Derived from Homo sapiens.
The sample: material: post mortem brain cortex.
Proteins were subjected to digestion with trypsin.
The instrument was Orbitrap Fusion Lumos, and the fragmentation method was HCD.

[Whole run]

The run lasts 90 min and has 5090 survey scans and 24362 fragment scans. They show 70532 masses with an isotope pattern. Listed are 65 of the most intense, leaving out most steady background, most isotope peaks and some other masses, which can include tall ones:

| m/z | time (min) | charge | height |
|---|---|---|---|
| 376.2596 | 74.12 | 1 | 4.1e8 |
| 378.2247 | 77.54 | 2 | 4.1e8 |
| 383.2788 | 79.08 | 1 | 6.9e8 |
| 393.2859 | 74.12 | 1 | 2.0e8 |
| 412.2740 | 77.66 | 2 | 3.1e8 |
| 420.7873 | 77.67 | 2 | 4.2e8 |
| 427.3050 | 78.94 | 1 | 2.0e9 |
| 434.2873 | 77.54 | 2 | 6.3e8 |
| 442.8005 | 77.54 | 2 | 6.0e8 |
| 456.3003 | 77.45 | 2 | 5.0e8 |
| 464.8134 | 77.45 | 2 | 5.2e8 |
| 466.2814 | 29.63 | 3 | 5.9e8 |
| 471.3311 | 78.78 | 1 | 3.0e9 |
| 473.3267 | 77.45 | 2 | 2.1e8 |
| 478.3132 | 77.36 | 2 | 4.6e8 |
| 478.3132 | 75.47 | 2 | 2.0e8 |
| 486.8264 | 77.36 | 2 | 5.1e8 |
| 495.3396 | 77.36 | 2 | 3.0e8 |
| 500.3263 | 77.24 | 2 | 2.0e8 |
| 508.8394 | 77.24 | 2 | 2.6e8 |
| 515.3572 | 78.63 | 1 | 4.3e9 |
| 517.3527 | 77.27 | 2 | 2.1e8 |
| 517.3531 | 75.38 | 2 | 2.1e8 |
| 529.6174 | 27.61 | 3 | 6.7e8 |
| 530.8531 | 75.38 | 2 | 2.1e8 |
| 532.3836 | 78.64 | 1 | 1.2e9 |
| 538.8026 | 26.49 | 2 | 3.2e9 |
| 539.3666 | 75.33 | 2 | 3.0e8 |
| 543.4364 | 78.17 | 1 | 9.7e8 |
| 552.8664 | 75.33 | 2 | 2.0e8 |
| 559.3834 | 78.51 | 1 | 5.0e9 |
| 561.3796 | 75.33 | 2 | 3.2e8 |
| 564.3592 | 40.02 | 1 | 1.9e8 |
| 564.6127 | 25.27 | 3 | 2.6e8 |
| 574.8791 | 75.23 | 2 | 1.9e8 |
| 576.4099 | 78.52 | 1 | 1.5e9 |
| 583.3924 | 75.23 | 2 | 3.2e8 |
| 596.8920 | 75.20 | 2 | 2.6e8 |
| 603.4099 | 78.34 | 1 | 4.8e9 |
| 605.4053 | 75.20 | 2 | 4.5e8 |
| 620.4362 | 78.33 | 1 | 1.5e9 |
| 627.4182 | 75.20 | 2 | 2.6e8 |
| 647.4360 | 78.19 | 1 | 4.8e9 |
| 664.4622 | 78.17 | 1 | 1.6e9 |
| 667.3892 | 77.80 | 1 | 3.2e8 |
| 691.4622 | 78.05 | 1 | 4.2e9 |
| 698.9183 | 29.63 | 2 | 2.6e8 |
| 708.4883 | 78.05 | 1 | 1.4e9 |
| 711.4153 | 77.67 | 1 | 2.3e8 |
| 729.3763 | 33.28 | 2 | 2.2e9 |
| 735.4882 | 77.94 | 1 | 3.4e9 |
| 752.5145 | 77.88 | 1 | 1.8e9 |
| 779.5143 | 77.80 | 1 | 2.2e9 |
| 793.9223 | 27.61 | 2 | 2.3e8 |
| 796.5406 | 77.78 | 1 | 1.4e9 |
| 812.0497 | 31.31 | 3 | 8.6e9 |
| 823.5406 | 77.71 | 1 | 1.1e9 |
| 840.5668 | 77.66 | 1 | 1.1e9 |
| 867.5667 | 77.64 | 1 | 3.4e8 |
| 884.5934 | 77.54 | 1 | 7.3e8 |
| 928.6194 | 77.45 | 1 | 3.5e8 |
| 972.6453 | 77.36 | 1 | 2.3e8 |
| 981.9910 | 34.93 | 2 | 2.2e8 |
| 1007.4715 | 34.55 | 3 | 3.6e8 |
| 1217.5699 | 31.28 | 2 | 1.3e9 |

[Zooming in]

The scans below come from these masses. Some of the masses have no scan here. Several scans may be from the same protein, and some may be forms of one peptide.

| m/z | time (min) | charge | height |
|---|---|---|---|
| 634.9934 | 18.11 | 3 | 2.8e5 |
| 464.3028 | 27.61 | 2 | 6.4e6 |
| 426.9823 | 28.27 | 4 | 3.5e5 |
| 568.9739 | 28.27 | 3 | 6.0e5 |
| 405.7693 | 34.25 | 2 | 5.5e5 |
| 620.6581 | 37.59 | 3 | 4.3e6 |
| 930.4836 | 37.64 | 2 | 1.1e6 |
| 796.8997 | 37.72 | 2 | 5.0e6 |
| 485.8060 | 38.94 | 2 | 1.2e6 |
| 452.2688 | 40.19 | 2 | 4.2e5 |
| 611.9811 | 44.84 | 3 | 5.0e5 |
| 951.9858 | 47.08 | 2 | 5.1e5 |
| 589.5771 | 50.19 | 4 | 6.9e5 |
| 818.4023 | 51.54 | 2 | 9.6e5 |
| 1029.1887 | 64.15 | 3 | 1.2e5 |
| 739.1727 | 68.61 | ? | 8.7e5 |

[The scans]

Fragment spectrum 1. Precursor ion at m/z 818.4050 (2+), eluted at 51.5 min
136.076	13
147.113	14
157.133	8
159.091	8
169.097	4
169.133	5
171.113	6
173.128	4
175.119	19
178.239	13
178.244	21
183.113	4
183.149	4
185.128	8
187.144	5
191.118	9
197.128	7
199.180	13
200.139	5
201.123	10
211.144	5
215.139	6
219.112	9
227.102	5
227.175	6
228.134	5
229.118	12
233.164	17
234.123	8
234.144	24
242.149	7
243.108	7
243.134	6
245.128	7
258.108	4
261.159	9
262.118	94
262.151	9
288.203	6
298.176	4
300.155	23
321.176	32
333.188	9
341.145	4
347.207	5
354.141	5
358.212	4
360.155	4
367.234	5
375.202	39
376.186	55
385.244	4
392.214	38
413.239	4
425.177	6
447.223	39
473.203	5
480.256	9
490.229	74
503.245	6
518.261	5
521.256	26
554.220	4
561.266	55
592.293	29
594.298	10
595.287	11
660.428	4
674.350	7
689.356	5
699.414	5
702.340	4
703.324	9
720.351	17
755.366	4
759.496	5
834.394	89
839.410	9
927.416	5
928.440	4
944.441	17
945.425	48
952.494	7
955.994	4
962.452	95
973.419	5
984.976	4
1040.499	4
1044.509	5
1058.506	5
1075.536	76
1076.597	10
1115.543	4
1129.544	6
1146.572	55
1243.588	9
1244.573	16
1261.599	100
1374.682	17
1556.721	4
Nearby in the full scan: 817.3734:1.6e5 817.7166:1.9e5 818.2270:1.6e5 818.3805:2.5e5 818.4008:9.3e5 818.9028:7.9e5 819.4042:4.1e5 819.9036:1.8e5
Peptide candidates:
1. [Carbamyl]-AFLDALQNQAEASSK, 90%
Protein: Heat shock protein 75 kDa, mitochondrial (TRAP1, Q12931)
Fragment assignments: y1 (147.113), int(AL-CO) (157.133), int(AL) (185.128), int(LD-CO) (201.123), int(LD) (229.118), int(FL-CO) (233.164), a2 (234.123), y2 (234.144), int(LQ) (242.149), int(QN) (243.108), int(FL) (261.159), b2 (262.118), int(LDA) (300.155), y3 (321.176), a3 (347.207), b3 (375.202), int(FLD) (376.186), y4 (392.214), int(LDAL) (413.239), int(FLDA) (447.223), b4 (490.229), y5-H2O (503.245), y5 (521.256), b5 (561.266), y6 (592.293), b6 (674.350), y7-H2O (702.340), y7-NH3 (703.324), y7 (720.351), y8 (834.394), y9-H2O (944.441), y9-NH3 (945.425), y9 (962.452), b9 (1044.509), y10-NH3 (1058.506), y10 (1075.536), b10 (1115.543), y11-NH3 (1129.544), y11 (1146.572), y12-H2O (1243.588), y12 (1261.599), y13 (1374.682)

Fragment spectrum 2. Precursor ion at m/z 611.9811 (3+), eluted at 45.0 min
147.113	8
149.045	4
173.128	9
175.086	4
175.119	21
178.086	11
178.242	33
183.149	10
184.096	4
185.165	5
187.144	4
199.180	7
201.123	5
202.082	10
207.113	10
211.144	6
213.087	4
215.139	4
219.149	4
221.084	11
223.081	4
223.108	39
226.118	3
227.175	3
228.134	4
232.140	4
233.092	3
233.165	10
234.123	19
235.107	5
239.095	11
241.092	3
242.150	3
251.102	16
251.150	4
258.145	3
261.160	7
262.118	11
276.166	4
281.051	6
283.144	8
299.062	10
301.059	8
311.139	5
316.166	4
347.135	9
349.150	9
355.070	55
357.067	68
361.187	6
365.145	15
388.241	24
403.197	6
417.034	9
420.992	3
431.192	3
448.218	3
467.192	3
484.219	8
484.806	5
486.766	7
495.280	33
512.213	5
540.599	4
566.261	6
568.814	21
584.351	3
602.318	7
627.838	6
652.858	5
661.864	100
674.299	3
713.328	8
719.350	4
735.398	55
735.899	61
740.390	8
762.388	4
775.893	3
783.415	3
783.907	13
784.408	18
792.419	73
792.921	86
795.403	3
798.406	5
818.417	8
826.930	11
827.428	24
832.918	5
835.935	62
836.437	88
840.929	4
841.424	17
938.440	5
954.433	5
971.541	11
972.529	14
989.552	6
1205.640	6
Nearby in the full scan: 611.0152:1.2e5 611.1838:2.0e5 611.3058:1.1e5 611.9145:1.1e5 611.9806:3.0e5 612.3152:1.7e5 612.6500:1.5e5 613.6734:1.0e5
Peptide candidates:
1. YSNFVSFPLYLN[Deamidated]GRR, 95%
Protein: Heat shock protein 75 kDa, mitochondrial (TRAP1, Q12931)
Fragment assignments: y1 (175.119), int(PL-CO) (183.149), int(SN) (202.082), int(SF-CO) (207.113), int(PL) (211.144), a2 (223.108), b2-H2O (233.092), int(NF-CO) (234.123), int(SF) (235.107), b2 (251.102), int(NF) (262.118), b3-H2O (347.135), int(SNF) (349.150), int(NFV) (361.187), b3 (365.145), y3 (388.241), int(SNFV) (448.218), a4 (484.219), y8-NH3^2 (486.766), y8^2 (495.280), b4 (512.213), y9^2 (568.814), int(PLYLN[Deamidated]) (602.318), y11-H2O^2 (652.858), y11^2 (661.864), y12^2 (735.398), y12^2 iso1 (735.899), y6-NH3 (762.388), y13-H2O^2 (783.415), y13-NH3^2 (783.907), y13-NH3^2 iso1 (784.408), y13^2 (792.419), y13^2 iso1 (792.921), y14-H2O^2 (826.930), y14-NH3^2 (827.428), y14^2 (835.935), y14^2 iso1 (836.437), y8-NH3 (972.529), y8 (989.552), y10-H2O (1205.640)

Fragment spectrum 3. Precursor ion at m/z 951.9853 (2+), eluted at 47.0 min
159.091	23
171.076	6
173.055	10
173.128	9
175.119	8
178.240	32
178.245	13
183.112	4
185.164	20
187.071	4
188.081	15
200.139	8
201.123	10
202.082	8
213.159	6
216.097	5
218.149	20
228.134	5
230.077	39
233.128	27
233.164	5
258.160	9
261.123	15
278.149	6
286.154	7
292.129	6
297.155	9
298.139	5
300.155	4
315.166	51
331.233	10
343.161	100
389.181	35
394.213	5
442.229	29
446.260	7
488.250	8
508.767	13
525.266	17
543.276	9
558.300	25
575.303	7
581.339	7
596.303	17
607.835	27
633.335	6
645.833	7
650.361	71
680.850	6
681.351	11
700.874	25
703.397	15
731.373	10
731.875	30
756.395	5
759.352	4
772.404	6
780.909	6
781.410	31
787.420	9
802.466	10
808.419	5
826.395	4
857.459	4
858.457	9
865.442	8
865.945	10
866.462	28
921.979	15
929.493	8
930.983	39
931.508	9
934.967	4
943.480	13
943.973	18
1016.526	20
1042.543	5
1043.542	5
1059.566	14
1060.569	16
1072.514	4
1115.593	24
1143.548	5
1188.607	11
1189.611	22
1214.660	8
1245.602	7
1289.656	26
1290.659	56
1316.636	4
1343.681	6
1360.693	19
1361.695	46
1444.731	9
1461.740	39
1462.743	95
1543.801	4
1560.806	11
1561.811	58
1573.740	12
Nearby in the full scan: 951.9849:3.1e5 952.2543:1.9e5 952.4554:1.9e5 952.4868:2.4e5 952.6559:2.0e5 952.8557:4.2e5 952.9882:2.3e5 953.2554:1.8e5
Peptide candidates:
1. [Carbamyl]-EGIVTATEQEVKEDIAK, 90%
Protein: Heat shock protein 75 kDa, mitochondrial (TRAP1, Q12931)
Fragment assignments: b1 (173.055), y2-H2O (200.139), y2-NH3 (201.123), a2 (202.082), y2 (218.149), b2 (230.077), int(DIA) (300.155), a3 (315.166), y3 (331.233), b3 (343.161), b4 (442.229), y4 (446.260), b5-H2O (525.266), b5 (543.276), y5 (575.303), b6-H2O (596.303), y12^2 (680.850), y6 (703.397), y13^2 (731.373), y14^2 (780.909), y7 (802.466), b8-H2O (826.395), y8 (931.508), precursor-NH3^2 (943.480), y9-NH3 (1042.543), y9-NH3 iso1 (1043.542), y9 (1059.566), y9 iso1 (1060.569), y10 (1188.607), y11 (1289.656), y12 (1360.693), y13 (1461.740), y14 (1560.806)

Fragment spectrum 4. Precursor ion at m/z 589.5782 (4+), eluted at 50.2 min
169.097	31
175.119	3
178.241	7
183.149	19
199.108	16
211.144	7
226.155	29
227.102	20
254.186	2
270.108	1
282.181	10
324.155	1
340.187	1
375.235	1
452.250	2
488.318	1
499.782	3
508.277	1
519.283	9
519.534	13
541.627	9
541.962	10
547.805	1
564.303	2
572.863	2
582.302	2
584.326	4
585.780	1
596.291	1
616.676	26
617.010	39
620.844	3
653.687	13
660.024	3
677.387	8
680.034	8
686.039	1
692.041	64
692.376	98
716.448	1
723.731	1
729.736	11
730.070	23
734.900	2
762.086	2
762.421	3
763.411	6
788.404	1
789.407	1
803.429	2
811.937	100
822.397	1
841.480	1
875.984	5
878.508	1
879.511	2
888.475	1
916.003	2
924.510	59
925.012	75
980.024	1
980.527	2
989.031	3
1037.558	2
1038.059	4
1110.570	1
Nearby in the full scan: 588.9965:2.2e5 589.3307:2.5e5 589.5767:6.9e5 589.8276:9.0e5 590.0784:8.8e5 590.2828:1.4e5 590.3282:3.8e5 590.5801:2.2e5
Peptide candidates:
1. APIPEPKPGDLIEIFRPFYR, 99%
Protein: Phospholipase A and acyltransferase 3 (PLAAT3, P53816)
Fragment assignments: b2 (169.097), y1 (175.119), int(PI-CO) (183.149), int(PE-CO) (199.108), int(PI) (211.144), int(PK) (226.155), int(PE) (227.102), a3 (254.186), int(PGD) (270.108), b3 (282.181), int(PEP) (324.155), int(IPE) (340.187), int(PEPK) (452.250), y7^2 (499.782), b5 (508.277), y17^4 (519.283), y17^4 iso1 (519.534), y13^3 (541.627), y13^3 iso1 (541.962), y8^2 (564.303), y4 (582.302), y14^3 (584.326), y15^3 (616.676), y15^3 iso1 (617.010), y9^2 (620.844), y10^2 (677.387), y17^3 (692.041), y17^3 iso1 (692.376), y18^3 (729.736), y18^3 iso1 (730.070), y11^2 (734.900), y19^3 (762.086), y19^3 iso1 (762.421), y12^2 (763.411), y13-NH3^2 (803.429), y13^2 (811.937), y14^2 (875.984), y15-NH3^2 (916.003), y15^2 (924.510), y15^2 iso1 (925.012), y16-H2O^2 (980.024), y16-NH3^2 (980.527), y16^2 (989.031), y17^2 (1037.558), y17^2 iso1 (1038.059), y8-NH3 (1110.570)
Probable second peptide in the scan: QNRFEIVYNLLSLR (3+), giving y3 (375.235), y4 (488.318), b6 (788.404), y7 (878.508)

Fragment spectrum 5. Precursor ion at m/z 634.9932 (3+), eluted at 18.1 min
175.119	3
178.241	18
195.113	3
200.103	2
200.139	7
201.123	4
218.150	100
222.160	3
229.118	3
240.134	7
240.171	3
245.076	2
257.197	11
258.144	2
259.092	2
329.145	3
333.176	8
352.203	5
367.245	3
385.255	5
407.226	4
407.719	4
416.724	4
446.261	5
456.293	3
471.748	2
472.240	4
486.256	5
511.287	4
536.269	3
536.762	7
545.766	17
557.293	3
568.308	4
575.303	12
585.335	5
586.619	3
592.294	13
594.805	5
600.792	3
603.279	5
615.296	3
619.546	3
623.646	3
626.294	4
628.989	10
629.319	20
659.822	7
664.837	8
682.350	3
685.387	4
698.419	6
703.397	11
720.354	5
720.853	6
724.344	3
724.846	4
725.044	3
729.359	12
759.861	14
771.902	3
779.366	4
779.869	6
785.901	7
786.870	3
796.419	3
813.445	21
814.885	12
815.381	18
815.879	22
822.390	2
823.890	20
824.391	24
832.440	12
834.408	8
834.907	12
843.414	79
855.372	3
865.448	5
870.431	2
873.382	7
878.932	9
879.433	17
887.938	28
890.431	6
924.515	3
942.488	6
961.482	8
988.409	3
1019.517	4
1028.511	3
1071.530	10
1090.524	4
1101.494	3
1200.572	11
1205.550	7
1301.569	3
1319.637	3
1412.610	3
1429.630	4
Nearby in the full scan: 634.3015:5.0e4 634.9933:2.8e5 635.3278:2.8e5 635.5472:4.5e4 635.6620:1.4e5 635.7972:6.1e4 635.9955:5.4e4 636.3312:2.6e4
The same neutral mass as scan 3, in a different charge state, but 29 min earlier. The peaks in common include that scan's y2, y4, y5 and y6.
Peptide candidates:
1. [Carbamyl]-EGIVTATEQEVKEDIAK, 75%
Protein: Heat shock protein 75 kDa, mitochondrial (TRAP1, Q12931), if the peptide is right
Fragment assignments: y2-H2O (200.139), y2-NH3 (201.123), y2 (218.150), int(EV) (229.118), int(KE-H2O) (240.134), int(ED) (245.076), int(KE) (258.144), y6^2 (352.203), y4 (446.261), int(VKED) (472.240), int(EVKE) (486.256), y5-H2O (557.293), y5 (575.303), y10^2 (594.805), precursor-H2O^3 (628.989), precursor-NH3^3 (629.319), b12^2 (664.837), y6-H2O (685.387), y6 (703.397), b13-H2O^2 (720.354), b13-H2O^2 iso1 (720.853), b13^2 (729.359), y14-H2O^2 (771.902), b14^2 (786.870), b15-H2O^2 (834.408), b15-NH3^2 (834.907), b15^2 (843.414), b16^2 (878.932), b16^2 iso1 (879.433), b10 (1101.494), b11 (1200.572)

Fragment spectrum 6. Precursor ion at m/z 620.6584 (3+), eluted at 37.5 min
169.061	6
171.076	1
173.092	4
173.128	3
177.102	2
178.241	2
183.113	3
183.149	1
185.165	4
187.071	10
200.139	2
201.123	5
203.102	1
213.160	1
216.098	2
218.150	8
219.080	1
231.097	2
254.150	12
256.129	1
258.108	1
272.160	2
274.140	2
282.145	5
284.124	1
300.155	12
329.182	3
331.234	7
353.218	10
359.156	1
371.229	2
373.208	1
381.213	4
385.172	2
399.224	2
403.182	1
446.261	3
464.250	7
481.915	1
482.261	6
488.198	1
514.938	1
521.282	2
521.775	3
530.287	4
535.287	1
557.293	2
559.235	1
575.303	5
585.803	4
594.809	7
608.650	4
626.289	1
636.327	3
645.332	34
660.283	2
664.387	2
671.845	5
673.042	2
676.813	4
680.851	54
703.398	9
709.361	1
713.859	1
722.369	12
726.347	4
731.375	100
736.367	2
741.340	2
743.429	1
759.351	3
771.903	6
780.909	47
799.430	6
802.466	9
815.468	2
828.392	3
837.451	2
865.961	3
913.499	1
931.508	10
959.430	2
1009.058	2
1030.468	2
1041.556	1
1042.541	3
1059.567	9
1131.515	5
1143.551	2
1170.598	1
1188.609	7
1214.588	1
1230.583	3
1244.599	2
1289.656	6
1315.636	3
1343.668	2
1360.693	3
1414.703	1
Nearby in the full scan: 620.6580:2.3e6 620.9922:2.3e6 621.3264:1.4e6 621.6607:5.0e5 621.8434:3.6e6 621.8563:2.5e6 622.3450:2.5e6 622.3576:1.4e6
Relative to scan 3, this peptide measures about 43.00 Da lighter. Recurring here: scan 3's y8, y9, y10, y11, y12, y12^2, y13^2 and y14^2. Shifted by that mass: scan 3's b2 to 187.071, b3 to 300.155, b4 to 399.224.
Peptide candidates:
1. EGIVTATEQEVKEDIAK, 99%
Protein: Heat shock protein 75 kDa, mitochondrial (TRAP1, Q12931)
Fragment assignments: b2-H2O (169.061), int(TA) (173.092), int(IV-CO) (185.165), b2 (187.071), y2-H2O (200.139), y2-NH3 (201.123), int(TE-CO) (203.102), int(IV) (213.160), y2 (218.150), int(TE) (231.097), int(TAT-H2O) (256.129), int(EQ) (258.108), a3 (272.160), int(TAT) (274.140), b3-H2O (282.145), b3 (300.155), y3 (331.234), int(TEQ) (359.156), a4 (371.229), int(VTAT) (373.208), b4-H2O (381.213), b4 (399.224), int(TATE) (403.182), y4 (446.261), b5-H2O (482.261), int(TEQE) (488.198), y9-H2O^2 (521.282), y9-NH3^2 (521.775), y9^2 (530.287), y5-H2O (557.293), y5 (575.303), y10-H2O^2 (585.803), y10^2 (594.809), y11-H2O^2 (636.327), y11^2 (645.332), y12-H2O^2 (671.845), y12^2 (680.851), y6 (703.398), y13-H2O^2 (722.369), y13^2 (731.375), y14-H2O^2 (771.903), y14^2 (780.909), y7 (802.466), y15^2 (837.451), y16^2 (865.961), y8-H2O (913.499), y8 (931.508), y9-H2O (1041.556), y9-NH3 (1042.541), y9 (1059.567), y10-H2O (1170.598), y10 (1188.609), y11 (1289.656), y12-NH3 (1343.668), y12 (1360.693), b13 (1414.703)

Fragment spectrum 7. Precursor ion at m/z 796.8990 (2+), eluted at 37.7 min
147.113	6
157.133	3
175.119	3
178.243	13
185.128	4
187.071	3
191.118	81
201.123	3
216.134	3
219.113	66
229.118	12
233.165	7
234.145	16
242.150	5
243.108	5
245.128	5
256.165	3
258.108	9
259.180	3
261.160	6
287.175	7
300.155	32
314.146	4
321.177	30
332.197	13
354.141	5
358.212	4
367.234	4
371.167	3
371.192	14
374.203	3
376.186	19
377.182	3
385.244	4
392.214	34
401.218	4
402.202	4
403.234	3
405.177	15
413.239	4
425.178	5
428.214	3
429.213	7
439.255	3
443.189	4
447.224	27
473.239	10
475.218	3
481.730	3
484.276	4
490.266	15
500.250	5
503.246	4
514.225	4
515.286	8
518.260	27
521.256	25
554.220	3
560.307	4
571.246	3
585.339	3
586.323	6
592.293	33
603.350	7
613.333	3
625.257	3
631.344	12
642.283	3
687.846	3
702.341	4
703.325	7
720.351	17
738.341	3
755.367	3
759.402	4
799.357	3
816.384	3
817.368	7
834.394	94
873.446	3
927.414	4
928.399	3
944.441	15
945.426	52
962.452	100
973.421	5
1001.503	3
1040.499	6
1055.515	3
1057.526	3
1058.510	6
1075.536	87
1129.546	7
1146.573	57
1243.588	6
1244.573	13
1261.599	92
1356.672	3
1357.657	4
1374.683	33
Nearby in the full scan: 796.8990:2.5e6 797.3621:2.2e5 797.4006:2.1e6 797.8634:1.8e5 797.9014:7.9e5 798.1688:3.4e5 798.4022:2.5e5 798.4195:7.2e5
Compared with scan 1, this peptide measures about 43.01 Da lighter. The peaks in common include that scan's y6, y7, y8, y9, y10, y11, y12 and y13. Shifted by that mass: that scan's b2 to 219.113, b3 to 332.197, b4 to 447.224, b5 to 518.260, b6 to 631.344.
Peptide candidates:
1. AFLDALQNQAEASSK, 99%
Protein: Heat shock protein 75 kDa, mitochondrial (TRAP1, Q12931)
Fragment assignments: y1 (147.113), int(AL-CO) (157.133), int(AL) (185.128), int(DA) (187.071), a2 (191.118), int(LD-CO) (201.123), y2-H2O (216.134), b2 (219.113), int(LD) (229.118), int(FL-CO) (233.165), y2 (234.145), int(LQ) (242.150), int(QN) (243.108), int(FL) (261.160), int(LDA) (300.155), int(NQA) (314.146), y3 (321.177), b3 (332.197), int(QNQ) (371.167), y4-H2O (374.203), int(FLD) (376.186), y4 (392.214), int(LDAL) (413.239), int(DALQ) (428.214), b4-H2O (429.213), int(NQAE) (443.189), b4 (447.224), y9^2 (481.730), a5 (490.266), b5-H2O (500.250), y5-H2O (503.246), b5 (518.260), y5 (521.256), y6 (592.293), a6 (603.350), b6-H2O (613.333), b6 (631.344), y13^2 (687.846), y7-H2O (702.341), y7-NH3 (703.325), y7 (720.351), b7 (759.402), y8-H2O (816.384), y8-NH3 (817.368), y8 (834.394), b8 (873.446), y9-H2O (944.441), y9-NH3 (945.426), y9 (962.452), b9 (1001.503), b10-NH3 (1055.515), y10-H2O (1057.526), y10-NH3 (1058.510), y10 (1075.536), y11-NH3 (1129.546), y11 (1146.573), y12-H2O (1243.588), y12-NH3 (1244.573), y12 (1261.599), y13-H2O (1356.672), y13-NH3 (1357.657), y13 (1374.683)

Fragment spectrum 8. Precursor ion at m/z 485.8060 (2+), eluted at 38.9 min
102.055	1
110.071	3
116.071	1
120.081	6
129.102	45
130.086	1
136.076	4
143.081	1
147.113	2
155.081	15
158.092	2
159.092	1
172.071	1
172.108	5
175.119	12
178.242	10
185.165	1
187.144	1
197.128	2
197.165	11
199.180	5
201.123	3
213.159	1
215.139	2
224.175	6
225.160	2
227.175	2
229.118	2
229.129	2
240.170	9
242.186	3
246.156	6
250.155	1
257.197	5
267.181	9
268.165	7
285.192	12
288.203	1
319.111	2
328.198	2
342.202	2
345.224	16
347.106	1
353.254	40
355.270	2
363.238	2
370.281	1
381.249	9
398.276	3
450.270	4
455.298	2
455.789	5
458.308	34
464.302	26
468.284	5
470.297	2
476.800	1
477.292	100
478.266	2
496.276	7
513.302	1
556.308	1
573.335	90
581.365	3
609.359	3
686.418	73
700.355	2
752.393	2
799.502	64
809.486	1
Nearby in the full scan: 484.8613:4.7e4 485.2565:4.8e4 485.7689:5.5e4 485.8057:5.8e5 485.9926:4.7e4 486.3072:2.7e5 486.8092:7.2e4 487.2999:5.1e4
Peptide candidates:
1. [Carbamyl]-KLLDIVAR, 90%
Protein: Heat shock protein 75 kDa, mitochondrial (TRAP1, Q12931)
Fragment assignments: y1-NH3 (158.092), b1 (172.108), y1 (175.119), int(IV-CO) (185.165), int(LL-CO) (199.180), int(LD-CO) (201.123), int(IV) (213.159), int(LL) (227.175), int(LD) (229.118), y2-NH3 (229.129), y2 (246.156), a2 (257.197), b2-H2O (267.181), b2-NH3 (268.165), b2 (285.192), y3-NH3 (328.198), int(LLD) (342.202), y3 (345.224), a3 (370.281), b3-NH3 (381.249), b3 (398.276), y4 (458.308), precursor-H2O^2 (476.800), precursor-NH3^2 (477.292), b4-NH3 (496.276), b4 (513.302), y5-NH3 (556.308), y5 (573.335), b5-NH3 (609.359), y6 (686.418), y7 (799.502)

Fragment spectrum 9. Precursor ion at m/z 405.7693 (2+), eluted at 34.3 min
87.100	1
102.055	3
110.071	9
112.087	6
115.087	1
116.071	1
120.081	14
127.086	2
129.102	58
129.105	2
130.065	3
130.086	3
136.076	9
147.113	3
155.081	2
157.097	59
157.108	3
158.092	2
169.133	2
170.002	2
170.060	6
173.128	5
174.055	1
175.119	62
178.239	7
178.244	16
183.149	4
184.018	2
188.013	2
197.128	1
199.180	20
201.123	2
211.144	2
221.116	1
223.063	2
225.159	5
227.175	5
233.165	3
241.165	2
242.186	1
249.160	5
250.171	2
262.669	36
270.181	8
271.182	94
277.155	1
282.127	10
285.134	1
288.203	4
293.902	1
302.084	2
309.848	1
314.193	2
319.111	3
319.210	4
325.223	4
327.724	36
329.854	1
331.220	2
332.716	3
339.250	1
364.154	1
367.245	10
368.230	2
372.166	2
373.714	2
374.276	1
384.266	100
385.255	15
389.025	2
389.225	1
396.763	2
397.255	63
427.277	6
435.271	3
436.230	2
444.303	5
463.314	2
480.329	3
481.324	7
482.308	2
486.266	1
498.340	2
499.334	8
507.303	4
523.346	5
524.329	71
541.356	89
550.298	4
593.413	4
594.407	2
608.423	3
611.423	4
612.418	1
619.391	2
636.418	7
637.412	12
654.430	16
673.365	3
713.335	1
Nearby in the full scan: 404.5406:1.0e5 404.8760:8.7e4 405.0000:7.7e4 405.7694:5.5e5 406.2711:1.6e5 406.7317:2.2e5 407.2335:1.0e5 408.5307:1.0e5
Peptide candidates:
1. GVRIIPR, 35%
2. GVRLLPR, 35%
3. GVRIPIR, 10%
Protein: Serine/threonine-protein kinase SMG1 (SMG1, Q96Q15) (or a close relative), if the peptide is right
Fragment assignments under the best match: Imm-R-NH3 (112.087), a2 (129.102), b2 (157.097), y1-H2O (157.108), y1-NH3 (158.092), y1 (175.119), y5-NH3^2 (319.210), y5^2 (327.724), y3-H2O (367.245), y3-NH3 (368.230), y3 (385.255), precursor-H2O^2 (396.763), precursor-NH3^2 (397.255), y4-H2O (480.329), y4 (498.340), a6 (608.423), b6-NH3 (619.391), b6 (636.418), y5-NH3 (637.412)

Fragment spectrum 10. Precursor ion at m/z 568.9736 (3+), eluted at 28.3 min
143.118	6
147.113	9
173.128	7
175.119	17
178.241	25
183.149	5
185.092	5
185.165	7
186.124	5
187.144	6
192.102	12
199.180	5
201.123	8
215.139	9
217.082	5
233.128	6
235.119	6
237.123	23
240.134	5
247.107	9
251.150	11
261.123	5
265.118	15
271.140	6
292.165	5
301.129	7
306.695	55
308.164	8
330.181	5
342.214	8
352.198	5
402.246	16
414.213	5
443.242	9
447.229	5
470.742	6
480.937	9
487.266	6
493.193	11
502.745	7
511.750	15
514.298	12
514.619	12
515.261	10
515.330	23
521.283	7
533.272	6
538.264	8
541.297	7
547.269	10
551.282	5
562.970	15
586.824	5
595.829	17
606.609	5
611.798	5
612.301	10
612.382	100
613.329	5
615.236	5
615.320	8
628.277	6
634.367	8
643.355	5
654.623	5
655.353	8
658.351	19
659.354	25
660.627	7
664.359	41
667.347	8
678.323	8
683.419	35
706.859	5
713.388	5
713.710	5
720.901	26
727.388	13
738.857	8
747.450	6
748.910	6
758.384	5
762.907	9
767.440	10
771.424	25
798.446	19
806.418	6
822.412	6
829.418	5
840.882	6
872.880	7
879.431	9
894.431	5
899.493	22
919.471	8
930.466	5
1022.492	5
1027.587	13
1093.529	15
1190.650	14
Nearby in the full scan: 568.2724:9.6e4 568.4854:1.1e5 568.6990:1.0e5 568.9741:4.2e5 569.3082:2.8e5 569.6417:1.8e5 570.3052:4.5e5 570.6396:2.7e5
Peptide candidates:
1. YTLHYKTDAPLNIR, 99%
Protein: Heat shock protein 75 kDa, mitochondrial (TRAP1, Q12931)
Fragment assignments: y1 (175.119), int(TL-CO) (187.144), int(TL) (215.139), int(TD) (217.082), a2 (237.123), b2-H2O (247.107), int(LH) (251.150), b2 (265.118), int(YK) (292.165), int(HY) (301.129), y5^2 (306.695), y6^2 (342.214), int(TLH) (352.198), y3 (402.246), int(LHY) (414.213), y11^3 (443.242), y12^3 (480.937), a4 (487.266), b8-H2O^2 (502.745), b8^2 (511.750), y9^2 (514.298), y13^3 (514.619), b4 (515.261), y4 (515.330), b9-H2O^2 (538.264), b9^2 (547.269), precursor-H2O^3 (562.970), y10-H2O^2 (586.824), y10^2 (595.829), y5 (612.382), y11-H2O^2 (655.353), y11^2 (664.359), b5 (678.323), y6 (683.419), y12^2 (720.901), y13-NH3^2 (762.907), y13^2 (771.424), y7 (798.446), b6 (806.418), y8 (899.493), b8 (1022.492), y9 (1027.587), b9 (1093.529), y10 (1190.650)

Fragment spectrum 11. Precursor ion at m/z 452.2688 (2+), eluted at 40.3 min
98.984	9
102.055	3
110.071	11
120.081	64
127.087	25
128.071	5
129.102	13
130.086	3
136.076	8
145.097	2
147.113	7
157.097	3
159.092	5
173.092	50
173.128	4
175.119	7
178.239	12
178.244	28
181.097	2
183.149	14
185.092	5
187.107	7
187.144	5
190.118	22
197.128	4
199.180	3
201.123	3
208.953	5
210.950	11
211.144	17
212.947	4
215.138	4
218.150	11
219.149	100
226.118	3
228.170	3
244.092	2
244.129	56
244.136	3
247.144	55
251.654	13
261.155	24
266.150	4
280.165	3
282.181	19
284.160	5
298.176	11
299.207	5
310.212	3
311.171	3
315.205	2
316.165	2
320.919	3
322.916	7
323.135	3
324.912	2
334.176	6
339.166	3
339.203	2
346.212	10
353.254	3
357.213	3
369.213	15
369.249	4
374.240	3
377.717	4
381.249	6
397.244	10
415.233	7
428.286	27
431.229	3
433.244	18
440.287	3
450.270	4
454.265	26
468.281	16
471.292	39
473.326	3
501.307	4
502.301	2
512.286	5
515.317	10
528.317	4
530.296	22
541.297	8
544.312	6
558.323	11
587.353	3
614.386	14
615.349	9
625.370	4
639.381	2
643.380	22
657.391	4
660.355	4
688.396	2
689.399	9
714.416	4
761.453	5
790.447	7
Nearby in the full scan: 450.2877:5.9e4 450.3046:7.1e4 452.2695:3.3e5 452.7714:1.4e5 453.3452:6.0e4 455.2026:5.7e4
Peptide candidates: unassigned

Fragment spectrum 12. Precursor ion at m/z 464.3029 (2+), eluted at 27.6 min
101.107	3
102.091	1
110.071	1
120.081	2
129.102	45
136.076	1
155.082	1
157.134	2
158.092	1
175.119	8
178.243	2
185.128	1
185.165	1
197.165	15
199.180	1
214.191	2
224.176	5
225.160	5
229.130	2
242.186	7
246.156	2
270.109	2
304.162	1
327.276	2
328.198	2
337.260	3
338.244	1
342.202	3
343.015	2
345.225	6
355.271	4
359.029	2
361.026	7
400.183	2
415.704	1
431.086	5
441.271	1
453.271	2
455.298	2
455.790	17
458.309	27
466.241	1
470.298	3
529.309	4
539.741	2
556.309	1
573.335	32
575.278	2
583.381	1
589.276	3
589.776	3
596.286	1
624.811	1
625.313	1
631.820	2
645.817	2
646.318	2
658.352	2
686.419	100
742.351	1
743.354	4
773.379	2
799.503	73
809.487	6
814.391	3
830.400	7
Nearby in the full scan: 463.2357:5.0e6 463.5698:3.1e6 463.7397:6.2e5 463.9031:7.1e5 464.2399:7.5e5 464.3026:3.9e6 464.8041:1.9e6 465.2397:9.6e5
Relative to scan 8, this peptide measures about 43.01 Da lighter. Shared peaks include scan 8's y1, y2, y3, y4, y5, y6 and y7. Shifted by that mass: scan 8's b2 to 242.186, b3 to 355.271, b4 to 470.298.
Peptide candidates:
1. KLLDIVAR, 99%
Protein: Heat shock protein 75 kDa, mitochondrial (TRAP1, Q12931)
Fragment assignments: a1 (101.107), y1-NH3 (158.092), y1 (175.119), a2 (214.191), b2-H2O (224.176), b2-NH3 (225.160), y2-NH3 (229.130), b2 (242.186), y2 (246.156), a3 (327.276), y3-NH3 (328.198), b3-H2O (337.260), b3-NH3 (338.244), int(LLD) (342.202), y3 (345.225), b3 (355.271), int(LDIV) (441.271), b4-NH3 (453.271), precursor-H2O^2 (455.298), precursor-NH3^2 (455.790), y4 (458.309), b4 (470.298), y5-NH3 (556.309), y5 (573.335), b5 (583.381), y6 (686.419), y7 (799.503)

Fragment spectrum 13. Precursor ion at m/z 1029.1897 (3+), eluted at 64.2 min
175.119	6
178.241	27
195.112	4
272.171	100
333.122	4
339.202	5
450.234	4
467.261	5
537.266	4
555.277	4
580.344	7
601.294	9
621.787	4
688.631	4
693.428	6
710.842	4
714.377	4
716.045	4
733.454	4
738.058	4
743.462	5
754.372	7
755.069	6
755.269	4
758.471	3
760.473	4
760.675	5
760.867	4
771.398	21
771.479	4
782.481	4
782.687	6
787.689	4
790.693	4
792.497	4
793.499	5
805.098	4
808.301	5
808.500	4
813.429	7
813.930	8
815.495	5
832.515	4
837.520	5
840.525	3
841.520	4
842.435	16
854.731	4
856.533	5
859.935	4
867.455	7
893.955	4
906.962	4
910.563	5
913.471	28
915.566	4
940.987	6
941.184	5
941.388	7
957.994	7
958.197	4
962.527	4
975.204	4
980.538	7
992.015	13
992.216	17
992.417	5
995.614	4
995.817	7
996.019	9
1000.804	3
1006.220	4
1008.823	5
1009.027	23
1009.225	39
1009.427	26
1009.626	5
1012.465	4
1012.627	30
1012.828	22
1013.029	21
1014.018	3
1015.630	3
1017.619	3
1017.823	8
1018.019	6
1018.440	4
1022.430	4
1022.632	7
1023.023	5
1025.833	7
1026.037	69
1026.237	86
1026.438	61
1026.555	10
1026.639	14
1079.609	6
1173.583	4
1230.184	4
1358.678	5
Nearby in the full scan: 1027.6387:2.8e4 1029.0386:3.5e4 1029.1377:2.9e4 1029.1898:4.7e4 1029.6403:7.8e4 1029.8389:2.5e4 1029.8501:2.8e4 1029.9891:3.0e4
Peptide candidates:
1. ASEPGLAQLLVDQIYENAM[Oxidation]IAAGLVDDPR, 99%
Protein: Heat shock protein 75 kDa, mitochondrial (TRAP1, Q12931)
Fragment assignments: y1 (175.119), y2 (272.171), int(NAM[Oxidation]) (333.122), int(PGLA) (339.202), int(PGLAQ) (467.261), b6-H2O (537.266), b6 (555.277), int(PGLAQL) (580.344), y5 (601.294), y6 (714.377), b8 (754.372), y7 (771.398), y8 (842.435), b9 (867.455), y9 (913.471), b10-H2O (962.527), b10 (980.538), y10 (1026.555), b11 (1079.609), y11 (1173.583), y13 (1358.678)

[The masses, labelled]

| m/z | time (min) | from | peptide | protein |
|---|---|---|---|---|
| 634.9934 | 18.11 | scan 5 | [Carbamyl]-EGIVTATEQEVKEDIAK (uncertain) | TRAP1, if the peptide is right |
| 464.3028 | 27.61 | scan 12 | KLLDIVAR | TRAP1 |
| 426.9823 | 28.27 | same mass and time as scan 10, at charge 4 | YTLHYKTDAPLNIR | TRAP1 |
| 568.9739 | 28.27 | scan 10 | YTLHYKTDAPLNIR | TRAP1 |
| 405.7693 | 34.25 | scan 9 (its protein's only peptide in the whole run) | GVRIIPR (only a guess) | SMG1 (or a close relative), if the peptide is right (rests on one peptide) |
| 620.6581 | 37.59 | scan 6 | EGIVTATEQEVKEDIAK | TRAP1 |
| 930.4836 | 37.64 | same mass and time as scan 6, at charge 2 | EGIVTATEQEVKEDIAK | TRAP1 |
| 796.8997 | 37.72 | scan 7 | AFLDALQNQAEASSK | TRAP1 |
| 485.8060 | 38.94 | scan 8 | [Carbamyl]-KLLDIVAR | TRAP1 |
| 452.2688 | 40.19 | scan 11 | unknown | - |
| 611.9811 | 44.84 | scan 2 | YSNFVSFPLYLN[Deamidated]GRR | TRAP1 |
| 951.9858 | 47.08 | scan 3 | [Carbamyl]-EGIVTATEQEVKEDIAK | TRAP1 |
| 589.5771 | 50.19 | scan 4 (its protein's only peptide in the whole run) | APIPEPKPGDLIEIFRPFYR | PLAAT3 (rests on one peptide) |
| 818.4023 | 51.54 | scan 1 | [Carbamyl]-AFLDALQNQAEASSK | TRAP1 |
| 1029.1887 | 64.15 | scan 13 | ASEPGLAQLLVDQIYENAM[Oxidation]IAAGLVDDPR | TRAP1 |
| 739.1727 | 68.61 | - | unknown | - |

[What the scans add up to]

- Scans 1, 2, 3, 6, 7, 8, 10, 12 and 13: 6 peptides of Heat shock protein 75 kDa, mitochondrial (TRAP1, Q12931). These scans cover residues 96-103, 182-196, 277-291, 327-340, 450-466 and 659-687 of its 704 residues. Scan 5 may belong here too.